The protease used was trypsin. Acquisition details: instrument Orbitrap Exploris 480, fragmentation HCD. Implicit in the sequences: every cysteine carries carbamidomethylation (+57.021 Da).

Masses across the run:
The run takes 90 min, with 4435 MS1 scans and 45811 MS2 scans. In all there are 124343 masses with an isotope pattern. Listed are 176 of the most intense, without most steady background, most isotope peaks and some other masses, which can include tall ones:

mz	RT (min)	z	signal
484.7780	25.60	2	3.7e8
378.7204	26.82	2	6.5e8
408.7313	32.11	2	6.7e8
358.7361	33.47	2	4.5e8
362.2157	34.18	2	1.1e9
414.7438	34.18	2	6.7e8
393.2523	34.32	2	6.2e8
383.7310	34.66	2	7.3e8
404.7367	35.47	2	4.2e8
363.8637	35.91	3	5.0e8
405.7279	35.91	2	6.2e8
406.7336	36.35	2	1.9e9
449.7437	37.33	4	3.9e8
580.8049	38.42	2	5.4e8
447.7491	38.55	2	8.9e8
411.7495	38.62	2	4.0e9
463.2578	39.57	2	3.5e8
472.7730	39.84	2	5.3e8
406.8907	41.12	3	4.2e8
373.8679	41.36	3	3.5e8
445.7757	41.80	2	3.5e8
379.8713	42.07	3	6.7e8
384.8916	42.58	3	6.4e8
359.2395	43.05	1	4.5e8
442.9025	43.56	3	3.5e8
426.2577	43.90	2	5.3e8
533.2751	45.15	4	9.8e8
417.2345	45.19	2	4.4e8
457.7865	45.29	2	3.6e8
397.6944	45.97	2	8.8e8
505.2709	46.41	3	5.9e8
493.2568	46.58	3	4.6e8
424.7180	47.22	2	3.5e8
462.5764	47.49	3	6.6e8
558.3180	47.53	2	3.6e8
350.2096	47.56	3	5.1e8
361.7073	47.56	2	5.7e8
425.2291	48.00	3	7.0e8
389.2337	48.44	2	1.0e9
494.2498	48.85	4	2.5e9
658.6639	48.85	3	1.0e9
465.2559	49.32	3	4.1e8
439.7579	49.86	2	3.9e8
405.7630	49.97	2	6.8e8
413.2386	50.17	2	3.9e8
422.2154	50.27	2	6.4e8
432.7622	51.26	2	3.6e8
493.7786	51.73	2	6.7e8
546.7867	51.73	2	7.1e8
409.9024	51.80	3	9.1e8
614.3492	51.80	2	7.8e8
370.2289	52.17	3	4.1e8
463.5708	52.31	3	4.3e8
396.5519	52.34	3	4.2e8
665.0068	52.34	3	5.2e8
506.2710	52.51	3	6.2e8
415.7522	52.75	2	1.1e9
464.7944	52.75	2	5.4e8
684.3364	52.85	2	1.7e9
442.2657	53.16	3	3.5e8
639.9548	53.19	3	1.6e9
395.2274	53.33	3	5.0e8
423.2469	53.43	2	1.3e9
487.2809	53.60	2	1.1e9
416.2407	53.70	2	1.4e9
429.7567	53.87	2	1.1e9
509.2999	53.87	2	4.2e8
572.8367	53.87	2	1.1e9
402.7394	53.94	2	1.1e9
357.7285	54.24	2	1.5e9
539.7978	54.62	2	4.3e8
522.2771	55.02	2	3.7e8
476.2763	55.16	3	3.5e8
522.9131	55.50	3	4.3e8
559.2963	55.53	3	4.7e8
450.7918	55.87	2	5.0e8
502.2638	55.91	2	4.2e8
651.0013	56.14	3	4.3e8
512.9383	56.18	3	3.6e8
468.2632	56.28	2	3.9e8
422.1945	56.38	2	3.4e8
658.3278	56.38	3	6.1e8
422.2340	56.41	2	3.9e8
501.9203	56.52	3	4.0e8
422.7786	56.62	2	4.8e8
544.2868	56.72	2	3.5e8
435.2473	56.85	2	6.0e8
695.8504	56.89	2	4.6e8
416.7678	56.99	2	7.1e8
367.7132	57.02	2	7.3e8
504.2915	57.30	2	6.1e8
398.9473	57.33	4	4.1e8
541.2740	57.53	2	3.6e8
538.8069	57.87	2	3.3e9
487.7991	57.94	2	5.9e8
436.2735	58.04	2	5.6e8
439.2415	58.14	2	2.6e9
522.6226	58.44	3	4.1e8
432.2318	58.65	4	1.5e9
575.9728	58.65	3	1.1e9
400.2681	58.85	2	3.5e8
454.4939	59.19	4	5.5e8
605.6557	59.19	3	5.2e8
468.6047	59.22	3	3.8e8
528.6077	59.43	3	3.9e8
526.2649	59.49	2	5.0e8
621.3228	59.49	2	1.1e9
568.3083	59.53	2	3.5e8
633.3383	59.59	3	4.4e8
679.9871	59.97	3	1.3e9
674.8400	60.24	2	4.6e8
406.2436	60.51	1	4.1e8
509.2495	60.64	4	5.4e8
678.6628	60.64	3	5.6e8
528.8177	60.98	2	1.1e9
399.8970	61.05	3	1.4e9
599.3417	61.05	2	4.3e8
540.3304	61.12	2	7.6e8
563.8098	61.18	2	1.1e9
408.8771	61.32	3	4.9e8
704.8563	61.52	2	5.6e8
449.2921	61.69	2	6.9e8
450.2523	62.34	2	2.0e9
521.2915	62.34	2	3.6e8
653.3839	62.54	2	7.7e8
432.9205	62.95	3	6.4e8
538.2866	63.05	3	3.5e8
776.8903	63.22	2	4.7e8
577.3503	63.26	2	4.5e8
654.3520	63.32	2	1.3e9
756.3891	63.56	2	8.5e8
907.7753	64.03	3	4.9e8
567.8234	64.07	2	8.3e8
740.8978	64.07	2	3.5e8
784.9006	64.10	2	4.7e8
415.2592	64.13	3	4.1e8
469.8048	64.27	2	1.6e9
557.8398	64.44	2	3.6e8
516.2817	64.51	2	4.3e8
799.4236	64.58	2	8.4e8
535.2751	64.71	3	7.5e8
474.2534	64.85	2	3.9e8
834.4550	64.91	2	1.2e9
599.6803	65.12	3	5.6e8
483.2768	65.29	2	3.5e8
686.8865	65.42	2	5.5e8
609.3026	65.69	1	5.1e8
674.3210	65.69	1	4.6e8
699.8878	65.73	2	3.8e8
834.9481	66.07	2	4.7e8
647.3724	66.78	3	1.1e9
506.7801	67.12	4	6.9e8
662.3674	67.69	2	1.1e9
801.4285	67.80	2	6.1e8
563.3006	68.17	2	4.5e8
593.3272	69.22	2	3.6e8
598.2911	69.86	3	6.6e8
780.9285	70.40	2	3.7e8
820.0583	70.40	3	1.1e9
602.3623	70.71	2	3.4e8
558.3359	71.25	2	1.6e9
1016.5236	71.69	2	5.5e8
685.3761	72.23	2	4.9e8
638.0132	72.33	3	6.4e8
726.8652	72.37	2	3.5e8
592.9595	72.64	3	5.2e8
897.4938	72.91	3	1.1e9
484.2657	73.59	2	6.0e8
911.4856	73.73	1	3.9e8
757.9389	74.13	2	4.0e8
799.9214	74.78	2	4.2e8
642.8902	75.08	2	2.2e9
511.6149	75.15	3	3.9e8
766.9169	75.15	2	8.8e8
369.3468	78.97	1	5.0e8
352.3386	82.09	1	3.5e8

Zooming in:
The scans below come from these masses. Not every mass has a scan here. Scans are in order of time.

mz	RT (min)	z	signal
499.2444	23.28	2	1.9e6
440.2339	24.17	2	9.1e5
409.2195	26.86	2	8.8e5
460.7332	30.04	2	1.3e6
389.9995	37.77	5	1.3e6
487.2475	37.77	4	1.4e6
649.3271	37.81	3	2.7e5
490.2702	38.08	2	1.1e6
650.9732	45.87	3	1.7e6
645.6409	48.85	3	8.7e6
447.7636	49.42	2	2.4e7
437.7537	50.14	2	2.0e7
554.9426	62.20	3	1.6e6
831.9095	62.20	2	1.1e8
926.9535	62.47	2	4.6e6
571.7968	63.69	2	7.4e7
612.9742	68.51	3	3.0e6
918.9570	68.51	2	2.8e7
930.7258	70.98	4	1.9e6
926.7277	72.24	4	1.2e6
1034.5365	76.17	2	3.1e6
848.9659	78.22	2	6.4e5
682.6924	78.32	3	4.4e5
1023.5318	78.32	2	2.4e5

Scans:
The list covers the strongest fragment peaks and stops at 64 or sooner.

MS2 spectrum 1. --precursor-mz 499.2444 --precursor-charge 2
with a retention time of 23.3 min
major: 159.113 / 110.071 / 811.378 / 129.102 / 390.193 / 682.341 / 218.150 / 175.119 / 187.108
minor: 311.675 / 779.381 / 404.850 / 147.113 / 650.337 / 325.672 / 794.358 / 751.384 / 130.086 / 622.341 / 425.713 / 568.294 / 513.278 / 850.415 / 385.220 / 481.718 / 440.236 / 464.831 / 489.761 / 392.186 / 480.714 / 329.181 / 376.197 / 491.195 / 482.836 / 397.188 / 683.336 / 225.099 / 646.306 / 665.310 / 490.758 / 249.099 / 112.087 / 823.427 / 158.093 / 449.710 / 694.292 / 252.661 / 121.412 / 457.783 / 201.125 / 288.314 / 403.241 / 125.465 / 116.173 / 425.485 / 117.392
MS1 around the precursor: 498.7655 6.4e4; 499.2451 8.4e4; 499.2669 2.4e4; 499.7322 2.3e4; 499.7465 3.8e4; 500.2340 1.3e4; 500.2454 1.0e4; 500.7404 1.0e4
Leading candidate: SVENQQHR, confident, 98%
Peaks accounted for: immonium H at 110.07, immonium R-17 at 112.09, y1-17 at 158.09, a2 at 159.11, y1 at 175.12, b2 at 187.11, y6-18^2 at 397.19, y3 at 440.24, y4 at 568.29, y5-17 at 665.31, y5 at 682.34, y6-17 at 794.36, y6 at 811.38
Likely co-fragmented peptide: LRDQHEAK, 2+, precursor 498.76. Ions: y1 at 147.11, y2 at 218.15, b3 at 385.22, b4 at 513.28, b5 at 650.34, b6 at 779.38, b7 at 850.42

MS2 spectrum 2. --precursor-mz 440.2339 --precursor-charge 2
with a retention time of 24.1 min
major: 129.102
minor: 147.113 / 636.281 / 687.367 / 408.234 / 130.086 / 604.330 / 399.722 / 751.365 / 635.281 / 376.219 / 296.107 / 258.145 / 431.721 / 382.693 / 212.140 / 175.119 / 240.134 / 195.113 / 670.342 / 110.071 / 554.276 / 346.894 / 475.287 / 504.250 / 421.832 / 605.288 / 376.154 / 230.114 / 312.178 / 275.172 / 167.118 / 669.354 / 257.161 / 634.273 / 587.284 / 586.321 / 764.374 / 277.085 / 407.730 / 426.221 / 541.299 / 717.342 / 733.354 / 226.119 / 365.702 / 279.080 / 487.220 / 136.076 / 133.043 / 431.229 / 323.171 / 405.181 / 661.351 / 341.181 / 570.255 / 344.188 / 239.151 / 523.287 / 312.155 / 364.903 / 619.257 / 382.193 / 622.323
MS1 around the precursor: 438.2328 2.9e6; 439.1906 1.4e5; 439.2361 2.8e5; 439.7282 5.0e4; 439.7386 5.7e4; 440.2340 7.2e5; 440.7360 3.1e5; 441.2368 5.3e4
Leading candidate: KM[+15.9949]EVTQK, confident, 99%
Peaks accounted for: y1-18 at 129.10, y1-17 at 130.09, y1 at 147.11, b2-64 at 212.14, y2-18 at 257.16, y2-17 at 258.15, y2 at 275.17, b3-64 at 341.18, M[+15.9949]EV internal at 376.15, y3 at 376.22, b3 at 405.18, p-64^2 at 408.23, p-18^2 at 431.23, p-17^2 at 431.72, y4 at 475.29, b4-17 at 487.22, b4 at 504.25, b5-64 at 541.30, y5-18 at 586.32, b5-18 at 587.28, y5 at 604.33, b6-64 at 669.35, y6-64 at 687.37, b6 at 733.35, y6 at 751.37

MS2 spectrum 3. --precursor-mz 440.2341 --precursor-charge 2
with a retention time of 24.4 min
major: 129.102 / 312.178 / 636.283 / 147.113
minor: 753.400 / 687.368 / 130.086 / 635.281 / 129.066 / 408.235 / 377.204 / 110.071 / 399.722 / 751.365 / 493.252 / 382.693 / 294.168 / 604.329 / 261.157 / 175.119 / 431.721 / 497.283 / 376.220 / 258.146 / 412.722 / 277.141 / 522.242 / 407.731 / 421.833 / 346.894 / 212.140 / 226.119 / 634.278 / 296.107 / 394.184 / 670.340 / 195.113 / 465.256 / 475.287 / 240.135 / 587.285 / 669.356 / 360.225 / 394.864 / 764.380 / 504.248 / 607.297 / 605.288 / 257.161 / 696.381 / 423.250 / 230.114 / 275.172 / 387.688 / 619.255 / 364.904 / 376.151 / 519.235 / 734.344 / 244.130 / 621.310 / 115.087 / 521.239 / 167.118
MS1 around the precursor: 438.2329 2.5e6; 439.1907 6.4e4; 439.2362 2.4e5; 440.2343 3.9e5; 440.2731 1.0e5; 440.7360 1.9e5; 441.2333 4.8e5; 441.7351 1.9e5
Same precursor as scan 2 and at about the same time. Recurring here: that scan's b4, y1, y2, y3, y4, y5 and y6.
Leading candidate: KM[+15.9949]EVTQK, confident, 99%
Peaks accounted for: y1-18 at 129.10, y1-17 at 130.09, y1 at 147.11, b2-64 at 212.14, y2-18 at 257.16, y2-17 at 258.15, y2 at 275.17, y3 at 376.22, p-64^2 at 408.24, p-17^2 at 431.72, y4 at 475.29, b4 at 504.25, b5-18 at 587.29, y5 at 604.33, b6-64 at 669.36, y6-64 at 687.37, y6-17 at 734.34, y6 at 751.37

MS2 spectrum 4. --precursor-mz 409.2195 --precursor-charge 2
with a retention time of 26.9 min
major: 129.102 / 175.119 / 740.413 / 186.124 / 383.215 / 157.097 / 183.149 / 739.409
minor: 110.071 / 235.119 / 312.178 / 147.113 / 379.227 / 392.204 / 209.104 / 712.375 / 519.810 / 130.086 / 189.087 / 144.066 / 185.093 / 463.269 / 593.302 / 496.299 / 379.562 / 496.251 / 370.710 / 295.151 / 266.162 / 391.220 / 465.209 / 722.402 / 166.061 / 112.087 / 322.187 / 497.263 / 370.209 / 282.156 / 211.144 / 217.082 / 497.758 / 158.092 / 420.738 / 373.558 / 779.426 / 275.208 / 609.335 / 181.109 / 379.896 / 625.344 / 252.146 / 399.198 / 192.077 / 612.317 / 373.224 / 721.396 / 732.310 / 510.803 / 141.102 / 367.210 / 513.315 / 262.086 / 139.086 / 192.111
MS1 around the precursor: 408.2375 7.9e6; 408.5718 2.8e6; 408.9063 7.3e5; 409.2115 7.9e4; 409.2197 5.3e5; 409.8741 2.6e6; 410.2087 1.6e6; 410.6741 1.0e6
Leading candidate: AHLPHDK, fairly confident, 90%
Peaks accounted for: immonium H at 110.07, y1-18 at 129.10, y1-17 at 130.09, y1 at 147.11, a2 at 181.11, b2 at 209.10, b3 at 322.19, y3 at 399.20, y4 at 496.25, y5 at 609.34

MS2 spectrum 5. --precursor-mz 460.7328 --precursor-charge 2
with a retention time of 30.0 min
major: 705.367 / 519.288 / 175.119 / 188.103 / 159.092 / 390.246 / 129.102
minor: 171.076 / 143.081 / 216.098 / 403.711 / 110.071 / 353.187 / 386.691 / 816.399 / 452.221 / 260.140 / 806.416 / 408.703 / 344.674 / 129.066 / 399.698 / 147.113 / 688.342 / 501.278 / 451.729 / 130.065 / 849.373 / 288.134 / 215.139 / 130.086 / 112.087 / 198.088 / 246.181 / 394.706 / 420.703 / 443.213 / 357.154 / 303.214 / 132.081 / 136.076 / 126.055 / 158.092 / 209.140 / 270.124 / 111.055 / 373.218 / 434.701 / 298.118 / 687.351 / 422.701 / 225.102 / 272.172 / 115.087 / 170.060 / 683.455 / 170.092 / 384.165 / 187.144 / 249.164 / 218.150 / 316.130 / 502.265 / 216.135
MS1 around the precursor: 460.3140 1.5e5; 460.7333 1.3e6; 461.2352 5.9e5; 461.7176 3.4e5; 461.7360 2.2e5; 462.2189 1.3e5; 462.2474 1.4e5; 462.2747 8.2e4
Leading candidate: NTWESKR, confident, 99%
Peaks accounted for: immonium R-17 at 112.09, y1-17 at 158.09, immonium W at 159.09, y1 at 175.12, a2 at 188.10, b2-18 at 198.09, b2 at 216.10, SK internal at 216.14, TW-28 internal at 260.14, TW-18 internal at 270.12, TW internal at 288.13, WE-18 internal at 298.12, y2 at 303.21, WE internal at 316.13, y5-17^2 at 344.67, y5^2 at 353.19, y3-17 at 373.22, b3-18 at 384.17, y3 at 390.25, y6-18^2 at 394.71, y6^2 at 403.71, p-18^2 at 451.73, p-17^2 at 452.22, y4-18 at 501.28, y4-17 at 502.27, y4 at 519.29, y5-18 at 687.35, y5-17 at 688.34, y5 at 705.37, y6 at 806.42

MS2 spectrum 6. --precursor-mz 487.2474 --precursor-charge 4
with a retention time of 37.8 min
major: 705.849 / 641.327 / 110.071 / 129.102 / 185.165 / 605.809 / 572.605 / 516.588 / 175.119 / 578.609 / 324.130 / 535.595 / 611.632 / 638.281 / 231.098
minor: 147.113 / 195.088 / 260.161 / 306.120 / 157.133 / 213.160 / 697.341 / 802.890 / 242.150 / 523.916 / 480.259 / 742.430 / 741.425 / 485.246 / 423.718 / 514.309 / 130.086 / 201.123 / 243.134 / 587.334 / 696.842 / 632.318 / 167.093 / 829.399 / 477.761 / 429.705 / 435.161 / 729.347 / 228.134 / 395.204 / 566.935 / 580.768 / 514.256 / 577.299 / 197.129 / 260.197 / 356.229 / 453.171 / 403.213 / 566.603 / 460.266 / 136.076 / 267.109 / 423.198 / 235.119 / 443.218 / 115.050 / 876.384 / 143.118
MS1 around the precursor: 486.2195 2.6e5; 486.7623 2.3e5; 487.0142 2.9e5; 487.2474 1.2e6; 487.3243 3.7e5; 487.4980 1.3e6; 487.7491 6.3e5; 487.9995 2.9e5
Leading candidate: IVEGHEAGGHLGTERPMR, confident, 99%
Peaks accounted for: immonium H at 110.07, GG internal at 115.05, GH-28 internal at 167.09, y1 at 175.12, a2 at 185.17, GH internal at 195.09, b2 at 213.16, TE internal at 231.10, HE internal at 267.11, EGH-18 internal at 306.12, EGH internal at 324.13, y6^2 at 395.20, y3 at 403.21, VEGH internal at 423.20, y7^2 at 423.72, EGHE internal at 453.17, y8^2 at 480.26, y14^3 at 516.59, y15^3 at 535.60, y10^2 at 577.30, y16^3 at 578.61, y11^2 at 605.81, y17^3 at 611.63, y12-18^2 at 632.32, y12^2 at 641.33, y13-18^2 at 696.84, y13-17^2 at 697.34, y13^2 at 705.85, y15^2 at 802.89, y7-17 at 829.40

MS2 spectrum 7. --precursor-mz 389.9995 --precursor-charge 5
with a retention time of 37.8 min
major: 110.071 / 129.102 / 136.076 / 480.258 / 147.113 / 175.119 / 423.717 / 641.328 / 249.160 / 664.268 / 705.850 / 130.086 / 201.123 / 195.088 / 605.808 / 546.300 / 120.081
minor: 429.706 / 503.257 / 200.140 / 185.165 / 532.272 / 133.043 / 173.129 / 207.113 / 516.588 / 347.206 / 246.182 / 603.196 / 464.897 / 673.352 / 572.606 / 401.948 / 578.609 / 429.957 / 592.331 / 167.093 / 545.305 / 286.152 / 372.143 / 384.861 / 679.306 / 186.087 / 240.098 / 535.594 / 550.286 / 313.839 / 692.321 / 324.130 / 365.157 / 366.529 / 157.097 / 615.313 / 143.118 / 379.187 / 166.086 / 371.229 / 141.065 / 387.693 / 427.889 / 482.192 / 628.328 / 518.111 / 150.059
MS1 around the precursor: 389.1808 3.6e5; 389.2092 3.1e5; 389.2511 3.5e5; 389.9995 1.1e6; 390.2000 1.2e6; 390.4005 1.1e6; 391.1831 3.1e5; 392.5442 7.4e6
Same neutral mass as scan 6, at another charge and at about the same time. Shared peaks include scan 6's y7^2, y8^2, y11^2, y12^2, y13^2, y14^3, y15^3 and y16^3.
Leading candidate: IVEGHEAGGHLGTERPMR, confident, 99%
Peaks accounted for: immonium H at 110.07, y1 at 175.12, a2 at 185.17, AGG internal at 186.09, EGH internal at 324.13, y7^2 at 423.72, y12^3 at 427.89, y8^2 at 480.26, y14^3 at 516.59, y15^3 at 535.59, y16^3 at 578.61, y11^2 at 605.81, y12^2 at 641.33, y13^2 at 705.85

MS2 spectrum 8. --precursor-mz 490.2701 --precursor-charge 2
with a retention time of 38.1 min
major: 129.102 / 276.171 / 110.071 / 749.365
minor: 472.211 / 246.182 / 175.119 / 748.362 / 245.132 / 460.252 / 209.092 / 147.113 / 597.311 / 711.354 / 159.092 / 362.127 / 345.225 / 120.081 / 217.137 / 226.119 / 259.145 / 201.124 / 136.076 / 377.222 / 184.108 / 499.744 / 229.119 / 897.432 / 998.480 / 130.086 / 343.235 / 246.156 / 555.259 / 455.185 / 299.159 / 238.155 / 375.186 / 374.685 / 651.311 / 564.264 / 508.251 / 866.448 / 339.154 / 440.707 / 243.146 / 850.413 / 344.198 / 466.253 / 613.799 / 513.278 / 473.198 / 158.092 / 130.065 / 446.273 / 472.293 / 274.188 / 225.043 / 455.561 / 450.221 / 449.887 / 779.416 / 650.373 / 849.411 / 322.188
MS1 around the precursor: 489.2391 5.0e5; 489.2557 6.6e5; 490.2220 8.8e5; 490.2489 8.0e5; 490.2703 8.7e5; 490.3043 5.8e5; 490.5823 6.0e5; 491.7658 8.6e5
Leading candidate: ISEALGPHR, fairly confident, 90%
Peaks accounted for: immonium H at 110.07, y1-17 at 158.09, y1 at 175.12, b2 at 201.12, y4 at 466.25, y6 at 650.37, y7 at 779.42, y8 at 866.45

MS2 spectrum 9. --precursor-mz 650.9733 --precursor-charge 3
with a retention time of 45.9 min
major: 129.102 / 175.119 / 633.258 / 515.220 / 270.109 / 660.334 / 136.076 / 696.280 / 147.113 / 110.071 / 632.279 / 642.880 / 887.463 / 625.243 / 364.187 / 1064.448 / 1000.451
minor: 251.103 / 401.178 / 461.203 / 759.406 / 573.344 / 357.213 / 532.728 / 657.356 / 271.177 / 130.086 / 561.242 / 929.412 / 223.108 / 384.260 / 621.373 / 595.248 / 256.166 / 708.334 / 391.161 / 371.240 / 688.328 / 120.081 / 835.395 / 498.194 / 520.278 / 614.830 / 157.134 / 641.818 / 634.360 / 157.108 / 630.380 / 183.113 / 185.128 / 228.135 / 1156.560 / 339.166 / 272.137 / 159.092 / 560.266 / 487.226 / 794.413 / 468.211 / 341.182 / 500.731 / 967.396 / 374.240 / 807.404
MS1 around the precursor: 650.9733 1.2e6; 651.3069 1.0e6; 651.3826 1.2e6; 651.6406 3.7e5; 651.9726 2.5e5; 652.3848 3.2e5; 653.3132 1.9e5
Leading candidate: KAPYAEVQPGDVAGCNM[+15.9949]K, fairly confident, 90%
Peaks accounted for: y1-18 at 129.10, y1-17 at 130.09, immonium Y at 136.08, y1 at 147.11, b2-17 at 183.11, VAG internal at 228.14, PGD internal at 270.11, y3-17 at 391.16, PYAE internal at 461.20, y10-64^2 at 500.73, y10^2 at 532.73, y5-64 at 561.24, y5 at 625.24, y6-64 at 632.28, b6 at 660.33, PYAEVQ internal at 688.33, y6 at 696.28, b7 at 759.41, b8 at 887.46, y9 at 967.40, y10-64 at 1000.45, y10 at 1064.45, b11 at 1156.56

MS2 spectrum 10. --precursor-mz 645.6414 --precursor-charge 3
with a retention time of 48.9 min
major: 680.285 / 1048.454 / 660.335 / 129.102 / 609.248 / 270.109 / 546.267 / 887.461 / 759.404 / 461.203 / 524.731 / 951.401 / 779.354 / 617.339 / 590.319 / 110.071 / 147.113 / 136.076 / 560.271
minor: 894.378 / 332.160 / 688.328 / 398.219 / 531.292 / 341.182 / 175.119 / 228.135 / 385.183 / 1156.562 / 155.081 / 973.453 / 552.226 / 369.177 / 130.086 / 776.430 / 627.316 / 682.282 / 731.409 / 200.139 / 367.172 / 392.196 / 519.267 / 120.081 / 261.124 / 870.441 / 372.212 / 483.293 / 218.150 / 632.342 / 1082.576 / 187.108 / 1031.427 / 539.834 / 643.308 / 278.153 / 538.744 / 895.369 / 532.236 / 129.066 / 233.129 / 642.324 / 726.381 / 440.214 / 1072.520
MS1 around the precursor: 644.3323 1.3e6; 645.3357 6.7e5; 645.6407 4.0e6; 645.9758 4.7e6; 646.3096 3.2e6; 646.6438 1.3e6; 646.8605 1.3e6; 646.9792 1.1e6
Against scan 9, this peptide measures about 16.00 Da lighter. Recurring here: scan 9's b6, b7, b8, b11 and y1. Shifted by that mass, divided by the ion's charge: that scan's y5 to 609.25, y6 to 680.29, y9 to 951.40, y10 to 1048.45, y10^2 to 524.73.
Leading candidate: KAPYAEVQPGDVAGCNMK, confident, 99%
Peaks accounted for: AG internal at 129.07, y1-18 at 129.10, y1-17 at 130.09, immonium Y at 136.08, y1 at 147.11, PG internal at 155.08, b2 at 200.14, VQ internal at 228.14, y2-17 at 261.12, PGD internal at 270.11, y2 at 278.15, APY internal at 332.16, PGDV internal at 369.18, y3 at 392.20, PGDVA internal at 440.21, PYAE internal at 461.20, y10^2 at 524.73, b5 at 531.29, y4 at 552.23, PYAEV internal at 560.27, y5 at 609.25, a6 at 632.34, b6-18 at 642.32, b6-17 at 643.31, b6 at 660.34, y6 at 680.29, PYAEVQ internal at 688.33, a7 at 731.41, b7 at 759.40, y7 at 779.35, b8-17 at 870.44, b8 at 887.46, y8 at 894.38, y9 at 951.40, y10-17 at 1031.43, y10 at 1048.45, b11 at 1156.56

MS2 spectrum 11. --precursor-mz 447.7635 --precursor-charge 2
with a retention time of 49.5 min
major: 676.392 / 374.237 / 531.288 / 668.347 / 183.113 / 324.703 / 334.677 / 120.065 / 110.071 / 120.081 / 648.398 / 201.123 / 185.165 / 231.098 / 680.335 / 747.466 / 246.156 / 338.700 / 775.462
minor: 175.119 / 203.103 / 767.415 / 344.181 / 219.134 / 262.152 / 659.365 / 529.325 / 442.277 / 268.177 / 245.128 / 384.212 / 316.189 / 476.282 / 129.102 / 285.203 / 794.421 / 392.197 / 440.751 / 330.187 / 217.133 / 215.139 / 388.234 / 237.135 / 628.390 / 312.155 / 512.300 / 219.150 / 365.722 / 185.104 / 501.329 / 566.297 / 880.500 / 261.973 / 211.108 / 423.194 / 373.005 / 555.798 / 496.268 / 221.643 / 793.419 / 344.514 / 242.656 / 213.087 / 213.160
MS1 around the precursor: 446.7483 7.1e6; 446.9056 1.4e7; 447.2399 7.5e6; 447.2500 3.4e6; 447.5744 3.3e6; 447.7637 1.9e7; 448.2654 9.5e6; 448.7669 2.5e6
Leading candidate: KRPFFVT, fairly confident, 90%
Peaks accounted for: y1 at 120.07, immonium F at 120.08, y2-18 at 201.12, y2 at 219.13, b2-17 at 268.18, b2 at 285.20, b5-17^2 at 330.19, b5^2 at 338.70, b6^2 at 388.23, PFF internal at 392.20, a4 at 501.33, b4-17 at 512.30, b4 at 529.33, a5 at 648.40, b5-17 at 659.37, b5 at 676.39, a6 at 747.47, b6 at 775.46

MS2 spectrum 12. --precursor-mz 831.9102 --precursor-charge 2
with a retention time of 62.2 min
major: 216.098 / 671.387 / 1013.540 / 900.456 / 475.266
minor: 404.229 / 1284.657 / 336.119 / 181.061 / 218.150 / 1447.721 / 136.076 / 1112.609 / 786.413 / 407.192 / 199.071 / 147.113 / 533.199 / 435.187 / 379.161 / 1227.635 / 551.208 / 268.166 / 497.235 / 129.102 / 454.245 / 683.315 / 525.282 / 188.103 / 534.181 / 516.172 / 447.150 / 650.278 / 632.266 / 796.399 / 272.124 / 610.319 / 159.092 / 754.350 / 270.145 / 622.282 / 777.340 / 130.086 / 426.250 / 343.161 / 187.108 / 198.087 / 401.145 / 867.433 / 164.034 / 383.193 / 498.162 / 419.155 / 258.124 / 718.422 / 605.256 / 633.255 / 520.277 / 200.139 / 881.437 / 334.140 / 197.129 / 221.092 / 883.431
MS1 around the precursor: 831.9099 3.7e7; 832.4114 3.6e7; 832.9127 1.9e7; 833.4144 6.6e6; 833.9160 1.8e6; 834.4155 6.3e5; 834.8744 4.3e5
Leading candidate: SQYGDVINDPVAWAK, confident, 99%
Peaks accounted for: y1-18 at 129.10, y1-17 at 130.09, immonium Y at 136.08, y1 at 147.11, immonium W at 159.09, a2 at 188.10, PV internal at 197.13, b2-18 at 198.09, b2-17 at 199.07, y2-18 at 200.14, b2 at 216.10, y2 at 218.15, YG internal at 221.09, AW internal at 258.12, PVA internal at 268.17, GDV internal at 272.12, YGD internal at 336.12, IND internal at 343.16, b3 at 379.16, DPVA internal at 383.19, y3 at 404.23, b4-17 at 419.16, YGDV internal at 435.19, PVAW internal at 454.25, y4 at 475.27, PVAWA internal at 525.28, b5-18 at 533.20, b5-17 at 534.18, b5 at 551.21, a6 at 622.28, b6-18 at 632.27, b6-17 at 633.26, b6 at 650.28, y6 at 671.39, y7 at 786.41, y8-17 at 883.43, y8 at 900.46, y9 at 1013.54, y10 at 1112.61, y11 at 1227.64, y12 at 1284.66, y13 at 1447.72

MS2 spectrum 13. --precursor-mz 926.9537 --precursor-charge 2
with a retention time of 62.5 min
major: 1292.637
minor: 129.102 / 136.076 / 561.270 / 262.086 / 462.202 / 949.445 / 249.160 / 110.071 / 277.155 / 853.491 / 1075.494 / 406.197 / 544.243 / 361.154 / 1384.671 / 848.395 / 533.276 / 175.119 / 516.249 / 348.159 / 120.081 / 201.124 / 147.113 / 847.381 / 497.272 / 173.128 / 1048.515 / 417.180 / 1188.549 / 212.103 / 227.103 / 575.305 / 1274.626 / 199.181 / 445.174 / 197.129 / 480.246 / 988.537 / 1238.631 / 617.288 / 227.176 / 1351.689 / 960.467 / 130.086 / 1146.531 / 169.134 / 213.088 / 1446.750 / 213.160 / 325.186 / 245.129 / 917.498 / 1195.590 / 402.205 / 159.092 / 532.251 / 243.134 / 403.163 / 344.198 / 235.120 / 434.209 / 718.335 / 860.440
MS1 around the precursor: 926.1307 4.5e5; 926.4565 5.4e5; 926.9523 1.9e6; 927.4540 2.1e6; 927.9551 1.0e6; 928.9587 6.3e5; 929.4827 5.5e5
Leading candidate: SLM[+15.9949]NVPFVTGSEELDAK, confident, 99%
Peaks accounted for: immonium F at 120.08, y1-18 at 129.10, y1-17 at 130.09, y1 at 147.11, VP-28 internal at 169.13, a2 at 173.13, VP internal at 197.13, b2 at 201.12, EL internal at 243.13, PF internal at 245.13, M[+15.9949]N internal at 262.09, VPF internal at 344.20, b3 at 348.16, M[+15.9949]NV internal at 361.15, a4 at 434.21, b4-17 at 445.17, b4 at 462.20, b5-64 at 497.27, y10-17^2 at 516.25, a5 at 533.28, b5-17 at 544.24, b5 at 561.27, y5 at 575.31, y8 at 848.40, y9 at 949.45, y10 at 1048.52, y11 at 1195.59, y12-18 at 1274.63, y12 at 1292.64

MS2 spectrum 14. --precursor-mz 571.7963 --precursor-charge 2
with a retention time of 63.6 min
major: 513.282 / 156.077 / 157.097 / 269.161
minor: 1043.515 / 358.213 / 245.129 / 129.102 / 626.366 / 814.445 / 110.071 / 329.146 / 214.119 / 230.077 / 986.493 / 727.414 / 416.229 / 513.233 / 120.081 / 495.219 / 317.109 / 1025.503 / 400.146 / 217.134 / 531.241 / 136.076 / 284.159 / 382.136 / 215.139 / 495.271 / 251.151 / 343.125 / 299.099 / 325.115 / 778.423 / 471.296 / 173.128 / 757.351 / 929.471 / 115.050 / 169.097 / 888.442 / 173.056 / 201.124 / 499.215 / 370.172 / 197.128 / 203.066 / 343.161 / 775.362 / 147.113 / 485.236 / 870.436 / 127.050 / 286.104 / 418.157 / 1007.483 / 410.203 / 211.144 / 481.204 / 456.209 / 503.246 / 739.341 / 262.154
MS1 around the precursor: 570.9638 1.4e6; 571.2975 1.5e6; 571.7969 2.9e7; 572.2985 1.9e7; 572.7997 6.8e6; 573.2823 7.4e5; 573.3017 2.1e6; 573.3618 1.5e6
Leading candidate: VGGDSTLPFLH, confident, 99%
Peaks accounted for: immonium H at 110.07, GG internal at 115.05, immonium F at 120.08, a2 at 129.10, y1 at 156.08, b2 at 157.10, GD internal at 173.06, TL-18 internal at 197.13, DS internal at 203.07, LP internal at 211.14, b3 at 214.12, TL internal at 215.14, PF-28 internal at 217.13, GGD internal at 230.08, PF internal at 245.13, y2-18 at 251.15, y2 at 269.16, GGDS internal at 317.11, b4 at 329.15, LPF internal at 358.21, y3 at 416.23, LPFL internal at 471.30, y4-18 at 495.27, b6-18 at 499.22, y4 at 513.28, y5 at 626.37, y6 at 727.41, y7 at 814.45, y8 at 929.47, y9 at 986.49, y10-18 at 1025.50, y10 at 1043.52

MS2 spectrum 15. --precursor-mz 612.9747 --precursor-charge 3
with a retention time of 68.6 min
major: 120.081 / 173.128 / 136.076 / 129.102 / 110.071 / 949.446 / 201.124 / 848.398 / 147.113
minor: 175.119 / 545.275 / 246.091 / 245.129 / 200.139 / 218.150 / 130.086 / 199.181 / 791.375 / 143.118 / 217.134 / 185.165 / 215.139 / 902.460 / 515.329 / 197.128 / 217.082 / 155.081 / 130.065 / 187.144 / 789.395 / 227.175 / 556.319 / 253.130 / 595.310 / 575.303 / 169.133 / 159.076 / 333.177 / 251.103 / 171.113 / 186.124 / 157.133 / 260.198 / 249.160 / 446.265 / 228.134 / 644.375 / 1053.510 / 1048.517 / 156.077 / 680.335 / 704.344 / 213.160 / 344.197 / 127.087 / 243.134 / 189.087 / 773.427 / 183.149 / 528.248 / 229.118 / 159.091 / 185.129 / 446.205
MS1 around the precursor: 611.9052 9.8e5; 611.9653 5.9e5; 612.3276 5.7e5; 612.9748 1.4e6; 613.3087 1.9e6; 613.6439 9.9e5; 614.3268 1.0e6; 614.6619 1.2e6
Compared with scan 13, the neutral mass is about 15.99 Da lighter. Recurring here: scan 13's b2, y1, y5, y8, y9 and y10. Moved by the same mass: that scan's b4 to 446.21, b5 to 545.28.
Leading candidate: SLMNVPFVTGSEELDAK, confident, 99%
Peaks accounted for: immonium F at 120.08, y1-18 at 129.10, y1-17 at 130.09, y1 at 147.11, TG internal at 159.08, VP-28 internal at 169.13, a2 at 173.13, SE-28 internal at 189.09, VP internal at 197.13, y2-18 at 200.14, b2 at 201.12, EL-28 internal at 215.14, SE internal at 217.08, PF-28 internal at 217.13, y2 at 218.15, LD internal at 229.12, EL internal at 243.13, PF internal at 245.13, MN internal at 246.09, y3 at 333.18, VPF internal at 344.20, b4 at 446.21, y4 at 446.27, b5-17 at 528.25, b5 at 545.28, y5 at 575.30, y6 at 704.34, b7 at 789.40, y7 at 791.38, y8 at 848.40, y9 at 949.45, y10 at 1048.52

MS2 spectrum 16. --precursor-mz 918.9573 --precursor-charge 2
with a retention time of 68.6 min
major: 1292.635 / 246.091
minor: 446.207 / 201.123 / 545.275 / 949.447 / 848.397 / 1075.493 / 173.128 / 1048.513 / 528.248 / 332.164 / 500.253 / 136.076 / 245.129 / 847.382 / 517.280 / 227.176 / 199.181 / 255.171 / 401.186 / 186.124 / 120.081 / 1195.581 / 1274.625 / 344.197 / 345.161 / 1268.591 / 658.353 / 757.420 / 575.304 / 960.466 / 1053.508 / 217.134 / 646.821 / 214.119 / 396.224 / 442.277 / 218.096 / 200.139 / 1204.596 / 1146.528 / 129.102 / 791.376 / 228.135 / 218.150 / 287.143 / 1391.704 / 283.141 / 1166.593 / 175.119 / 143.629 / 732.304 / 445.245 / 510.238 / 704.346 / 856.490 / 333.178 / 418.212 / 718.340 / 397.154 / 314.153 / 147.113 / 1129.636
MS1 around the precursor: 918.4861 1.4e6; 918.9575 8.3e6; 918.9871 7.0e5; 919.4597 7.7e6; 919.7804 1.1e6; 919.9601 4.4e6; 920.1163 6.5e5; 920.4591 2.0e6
Same neutral mass as scan 15, in a different charge state and at about the same time. Shared peaks include that scan's y2, y3, y5, y6, y7, y8, y9 and y10.
Leading candidate: SLMNVPFVTGSEELDAK, confident, 99%
Peaks accounted for: immonium F at 120.08, y1-18 at 129.10, y1 at 147.11, a2 at 173.13, NV-28 internal at 186.12, y2-18 at 200.14, b2 at 201.12, NV internal at 214.12, PF-28 internal at 217.13, MN-28 internal at 218.10, y2 at 218.15, PF internal at 245.13, MN internal at 246.09, b3-18 at 314.15, b3 at 332.16, y3 at 333.18, VPF internal at 344.20, MNV internal at 345.16, a4 at 418.21, PFVT internal at 445.25, b4 at 446.21, a5 at 517.28, b5-17 at 528.25, b5 at 545.28, y5 at 575.30, y12^2 at 646.82, y6 at 704.35, y7 at 791.38, y8 at 848.40, y9 at 949.45, y10 at 1048.51, y11 at 1195.58, y12-18 at 1274.63, y12 at 1292.64, y13 at 1391.70

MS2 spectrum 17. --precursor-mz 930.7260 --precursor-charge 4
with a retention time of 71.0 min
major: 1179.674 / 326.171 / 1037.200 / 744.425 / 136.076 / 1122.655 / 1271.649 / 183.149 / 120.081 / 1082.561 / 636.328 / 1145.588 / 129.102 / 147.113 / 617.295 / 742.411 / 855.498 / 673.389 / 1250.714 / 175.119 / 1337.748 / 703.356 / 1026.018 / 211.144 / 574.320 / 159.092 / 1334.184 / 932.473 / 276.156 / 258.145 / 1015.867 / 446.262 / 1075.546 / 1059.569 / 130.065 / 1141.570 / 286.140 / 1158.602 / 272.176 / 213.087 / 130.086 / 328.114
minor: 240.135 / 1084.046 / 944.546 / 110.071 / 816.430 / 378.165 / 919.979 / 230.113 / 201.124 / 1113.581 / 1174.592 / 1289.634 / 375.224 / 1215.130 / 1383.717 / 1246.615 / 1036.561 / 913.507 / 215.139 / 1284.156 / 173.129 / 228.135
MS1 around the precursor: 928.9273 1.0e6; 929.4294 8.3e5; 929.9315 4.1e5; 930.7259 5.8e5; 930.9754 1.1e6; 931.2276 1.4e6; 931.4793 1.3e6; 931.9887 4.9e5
Leading candidate: GDIPLDPM[+15.9949]VVTHDLEGRPLYTLPDDSLAVQAVEK, confident, 98%
Peaks accounted for: immonium H at 110.07, y1-18 at 129.10, y1-17 at 130.09, immonium Y at 136.08, y1 at 147.11, a3 at 258.15, y2 at 276.16, b3 at 286.14, DIP internal at 326.17, PDD internal at 328.11, y3 at 375.22, y4 at 446.26, y5 at 574.32, y12^2 at 636.33, y6 at 673.39, y7 at 744.43, y9 at 944.55, y19^2 at 1036.56, y28^3 at 1037.20, y10 at 1059.57, y29^3 at 1075.55, y31^3 at 1145.59, y11 at 1174.59, y22^2 at 1215.13, y12 at 1271.65, y24^2 at 1334.18, y25^2 at 1383.72

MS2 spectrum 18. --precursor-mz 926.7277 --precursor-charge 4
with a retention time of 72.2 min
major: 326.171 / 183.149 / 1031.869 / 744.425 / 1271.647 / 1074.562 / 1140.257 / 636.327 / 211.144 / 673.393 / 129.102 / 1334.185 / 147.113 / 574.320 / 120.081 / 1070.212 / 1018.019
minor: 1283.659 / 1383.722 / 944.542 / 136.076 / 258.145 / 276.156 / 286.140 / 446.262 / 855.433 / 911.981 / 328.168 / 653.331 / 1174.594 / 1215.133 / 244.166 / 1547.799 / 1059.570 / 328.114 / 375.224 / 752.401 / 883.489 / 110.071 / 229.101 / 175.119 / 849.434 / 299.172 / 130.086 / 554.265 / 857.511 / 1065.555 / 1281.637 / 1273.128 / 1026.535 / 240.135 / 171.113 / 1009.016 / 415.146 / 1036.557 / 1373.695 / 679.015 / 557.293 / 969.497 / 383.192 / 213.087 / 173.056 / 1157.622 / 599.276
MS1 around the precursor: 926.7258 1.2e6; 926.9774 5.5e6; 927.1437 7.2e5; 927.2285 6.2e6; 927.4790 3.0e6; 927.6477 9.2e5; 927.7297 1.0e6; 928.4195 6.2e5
Relative to scan 17, this peptide measures about 15.99 Da lighter. The peaks in common include scan 17's y10, y11, y12, y12^2, y19^2, y22^2, y24^2 and y25^2. Shifted by that mass, divided by the ion's charge: that scan's y28^3 to 1031.87, y29^3 to 1070.21, y31^3 to 1140.26.
Leading candidate: GDIPLDPMVVTHDLEGRPLYTLPDDSLAVQAVEK, confident, 99%
Peaks accounted for: immonium H at 110.07, y1-18 at 129.10, y1-17 at 130.09, immonium Y at 136.08, y1 at 147.11, AV internal at 171.11, b2 at 173.06, IP-28 internal at 183.15, IP internal at 211.14, DP internal at 213.09, PM internal at 229.10, a3 at 258.15, y2 at 276.16, b3 at 286.14, AVQ internal at 299.17, DIP internal at 326.17, PDD internal at 328.11, PMV internal at 328.17, y3 at 375.22, b4 at 383.19, PDDS internal at 415.15, y4 at 446.26, PLDPM internal at 554.27, y5-17 at 557.29, y5 at 574.32, y12^2 at 636.33, PLDPMV internal at 653.33, y6 at 673.39, y7 at 744.43, y8 at 857.51, y9 at 944.54, y28^3 at 1031.87, y19^2 at 1036.56, y10 at 1059.57, y29^3 at 1070.21, y31^3 at 1140.26, y21^2 at 1157.62, y11 at 1174.59, y22^2 at 1215.13, y12 at 1271.65, y23^2 at 1283.66, y24^2 at 1334.19, y25^2 at 1383.72

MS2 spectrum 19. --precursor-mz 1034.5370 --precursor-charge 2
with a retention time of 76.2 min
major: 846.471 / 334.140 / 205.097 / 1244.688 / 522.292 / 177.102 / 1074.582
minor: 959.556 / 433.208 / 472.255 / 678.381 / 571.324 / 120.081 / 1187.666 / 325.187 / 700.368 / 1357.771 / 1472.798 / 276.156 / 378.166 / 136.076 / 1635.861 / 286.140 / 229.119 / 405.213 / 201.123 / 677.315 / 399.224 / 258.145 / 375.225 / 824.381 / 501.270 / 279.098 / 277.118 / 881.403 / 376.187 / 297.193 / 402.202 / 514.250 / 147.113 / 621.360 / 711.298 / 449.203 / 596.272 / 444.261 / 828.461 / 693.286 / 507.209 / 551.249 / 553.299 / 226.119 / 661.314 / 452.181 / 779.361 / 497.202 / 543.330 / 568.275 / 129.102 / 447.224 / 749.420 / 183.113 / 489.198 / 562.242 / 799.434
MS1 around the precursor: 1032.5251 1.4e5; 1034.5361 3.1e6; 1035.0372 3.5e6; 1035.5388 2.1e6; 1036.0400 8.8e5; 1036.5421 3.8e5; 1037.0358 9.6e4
Leading candidate: GFEVYDLGIDIPAGVFVEK, confident, 99%
Peaks accounted for: immonium F at 120.08, y1-18 at 129.10, immonium Y at 136.08, y1 at 147.11, a2 at 177.10, EV-28 internal at 201.12, b2 at 205.10, PAG internal at 226.12, EV internal at 229.12, y2-18 at 258.15, y2 at 276.16, FE internal at 277.12, YD internal at 279.10, DLG internal at 286.14, PAGV internal at 325.19, b3 at 334.14, y3 at 375.23, FEV internal at 376.19, VYD internal at 378.17, DLGI internal at 399.22, a4 at 405.21, b4 at 433.21, YDLG internal at 449.20, PAGVF internal at 472.26, EVYD internal at 507.21, y4 at 522.29, a5 at 568.28, PAGVFV internal at 571.32, b5 at 596.27, y5 at 621.36, y6 at 678.38, b6-18 at 693.29, b6 at 711.30, y7 at 749.42, b7 at 824.38, y8-18 at 828.46, y8 at 846.47, b8 at 881.40, y9 at 959.56, y10 at 1074.58, y11 at 1187.67, y12 at 1244.69, y13 at 1357.77, y14 at 1472.80, y15 at 1635.86

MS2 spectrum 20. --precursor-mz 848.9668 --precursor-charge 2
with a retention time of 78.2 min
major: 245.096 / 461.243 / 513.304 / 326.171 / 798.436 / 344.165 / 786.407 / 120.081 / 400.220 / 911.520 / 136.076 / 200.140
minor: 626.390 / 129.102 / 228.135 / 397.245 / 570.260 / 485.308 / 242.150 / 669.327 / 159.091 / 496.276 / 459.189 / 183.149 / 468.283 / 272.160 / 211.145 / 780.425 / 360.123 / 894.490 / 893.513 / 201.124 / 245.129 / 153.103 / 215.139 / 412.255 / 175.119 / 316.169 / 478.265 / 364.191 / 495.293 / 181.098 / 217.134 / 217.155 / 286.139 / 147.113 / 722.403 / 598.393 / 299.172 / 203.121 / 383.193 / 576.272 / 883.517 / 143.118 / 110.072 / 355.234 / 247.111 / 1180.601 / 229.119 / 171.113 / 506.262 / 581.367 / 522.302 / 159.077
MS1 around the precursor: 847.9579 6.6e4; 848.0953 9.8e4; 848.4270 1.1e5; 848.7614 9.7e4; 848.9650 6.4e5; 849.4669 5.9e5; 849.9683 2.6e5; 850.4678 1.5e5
Leading candidate: TGLQLIGDIPLDPM[+15.9949]VV, confident, 99%
Peaks accounted for: b2 at 159.08, y2 at 217.16, b3 at 272.16, IGD internal at 286.14, GLQ internal at 299.17, DIP internal at 326.17, PM[+15.9949]V internal at 344.17, LQL internal at 355.23, DPM[+15.9949] internal at 360.12, y3 at 364.19, b4-17 at 383.19, y4-64 at 397.25, b4 at 400.22, GLQL internal at 412.26, DPM[+15.9949]V internal at 459.19, y4 at 461.24, a5 at 485.31, b5-18 at 495.29, b5-17 at 496.28, b5 at 513.30, PLDPM[+15.9949] internal at 570.26, y5 at 576.27, a6 at 598.39, b6 at 626.39, PLDPM[+15.9949]V internal at 669.33, b8-18 at 780.43, y7 at 786.41, b8 at 798.44, b9-18 at 893.51, b9-17 at 894.49, b9 at 911.52

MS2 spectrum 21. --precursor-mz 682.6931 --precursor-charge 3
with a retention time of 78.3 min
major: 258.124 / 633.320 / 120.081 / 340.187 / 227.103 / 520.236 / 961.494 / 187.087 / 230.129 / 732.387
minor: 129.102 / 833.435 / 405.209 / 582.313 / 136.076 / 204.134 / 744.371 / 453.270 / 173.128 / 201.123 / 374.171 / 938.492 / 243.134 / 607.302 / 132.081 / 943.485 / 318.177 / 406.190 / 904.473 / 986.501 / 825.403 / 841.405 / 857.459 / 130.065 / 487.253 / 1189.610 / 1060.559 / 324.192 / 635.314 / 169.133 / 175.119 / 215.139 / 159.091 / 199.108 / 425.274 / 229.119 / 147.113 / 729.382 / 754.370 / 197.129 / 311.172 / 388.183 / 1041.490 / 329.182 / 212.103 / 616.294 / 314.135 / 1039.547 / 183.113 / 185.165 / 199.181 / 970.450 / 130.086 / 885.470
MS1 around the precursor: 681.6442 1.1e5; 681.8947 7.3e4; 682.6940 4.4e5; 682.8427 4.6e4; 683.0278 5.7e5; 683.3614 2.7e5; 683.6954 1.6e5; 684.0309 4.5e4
Leading candidate: AWFPEIIEVGATVLDSNGK, confident, 99%
Peaks accounted for: immonium F at 120.08, y1-18 at 129.10, y1-17 at 130.09, y1 at 147.11, immonium W at 159.09, TV-28 internal at 173.13, TV-18 internal at 183.11, PE-28 internal at 199.11, TV internal at 201.12, y2 at 204.13, EI-28 internal at 215.14, PE internal at 227.10, EV internal at 229.12, a2 at 230.13, EI internal at 243.13, b2 at 258.12, y3 at 318.18, VGAT internal at 329.18, PEI internal at 340.19, FPE internal at 374.17, y4-17 at 388.18, y4 at 405.21, PEII internal at 453.27, FPEI internal at 487.25, y5 at 520.24, PEIIE internal at 582.31, y6-17 at 616.29, y6 at 633.32, y7 at 732.39, b6 at 744.37, y8 at 833.44, b7 at 857.46, y9 at 904.47, y10-18 at 943.49, y10 at 961.49, b8 at 986.50, y11 at 1060.56, y12 at 1189.61

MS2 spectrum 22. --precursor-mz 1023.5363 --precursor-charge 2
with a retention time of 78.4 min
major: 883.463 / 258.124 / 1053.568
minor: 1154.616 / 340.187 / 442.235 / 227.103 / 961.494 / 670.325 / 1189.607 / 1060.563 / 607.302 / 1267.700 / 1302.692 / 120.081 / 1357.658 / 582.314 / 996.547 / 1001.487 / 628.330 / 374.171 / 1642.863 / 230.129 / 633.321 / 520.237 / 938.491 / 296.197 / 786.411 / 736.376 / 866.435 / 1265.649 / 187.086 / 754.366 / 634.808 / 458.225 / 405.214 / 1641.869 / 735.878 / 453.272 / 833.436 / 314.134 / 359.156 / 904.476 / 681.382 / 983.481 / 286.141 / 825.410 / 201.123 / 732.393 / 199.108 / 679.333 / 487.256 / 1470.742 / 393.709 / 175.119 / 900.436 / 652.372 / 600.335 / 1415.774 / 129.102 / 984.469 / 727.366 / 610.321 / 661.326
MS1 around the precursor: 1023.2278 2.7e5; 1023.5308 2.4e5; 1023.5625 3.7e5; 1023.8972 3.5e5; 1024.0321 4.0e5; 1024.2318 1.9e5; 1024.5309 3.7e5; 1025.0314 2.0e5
The same neutral mass as scan 21, in a different charge state and at about the same time. Shared peaks include that scan's y5, y6, y7, y8, y9, y10, y11 and y12.
Leading candidate: AWFPEIIEVGATVLDSNGK, confident, 99%
Peaks accounted for: immonium F at 120.08, y1-18 at 129.10, a2 at 230.13, b2 at 258.12, EVG internal at 286.14, PEI internal at 340.19, FPE internal at 374.17, y4 at 405.21, PEII internal at 453.27, FPEI internal at 487.26, y5 at 520.24, PEIIE internal at 582.31, y6 at 633.32, PEIIEV internal at 681.38, y7 at 732.39, y8 at 833.44, y9 at 904.48, y10 at 961.49, y11 at 1060.56, y12 at 1189.61, y13 at 1302.69, y14 at 1415.77, b15 at 1641.87, b15 13C at 1642.86

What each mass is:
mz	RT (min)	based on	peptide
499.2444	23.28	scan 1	SVENQQHR
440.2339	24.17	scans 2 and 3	KM[+15.9949]EVTQK
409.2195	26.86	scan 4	AHLPHDK
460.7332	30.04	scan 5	NTWESKR
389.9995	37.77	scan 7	IVEGHEAGGHLGTERPMR
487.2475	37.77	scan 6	IVEGHEAGGHLGTERPMR
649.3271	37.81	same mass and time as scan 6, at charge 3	IVEGHEAGGHLGTERPMR
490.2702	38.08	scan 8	ISEALGPHR
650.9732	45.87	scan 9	KAPYAEVQPGDVAGCNM[+15.9949]K
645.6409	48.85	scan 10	KAPYAEVQPGDVAGCNMK
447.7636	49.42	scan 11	KRPFFVT
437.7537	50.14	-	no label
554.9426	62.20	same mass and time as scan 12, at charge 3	SQYGDVINDPVAWAK
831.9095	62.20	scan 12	SQYGDVINDPVAWAK
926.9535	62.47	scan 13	SLM[+15.9949]NVPFVTGSEELDAK
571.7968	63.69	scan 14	VGGDSTLPFLH
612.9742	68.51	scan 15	SLMNVPFVTGSEELDAK
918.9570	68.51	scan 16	SLMNVPFVTGSEELDAK
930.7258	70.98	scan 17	GDIPLDPM[+15.9949]VVTHDLEGRPLYTLPDDSLAVQAVEK
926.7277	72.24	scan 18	GDIPLDPMVVTHDLEGRPLYTLPDDSLAVQAVEK
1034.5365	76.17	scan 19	GFEVYDLGIDIPAGVFVEK
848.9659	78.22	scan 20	TGLQLIGDIPLDPM[+15.9949]VV
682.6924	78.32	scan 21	AWFPEIIEVGATVLDSNGK
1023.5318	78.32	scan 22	AWFPEIIEVGATVLDSNGK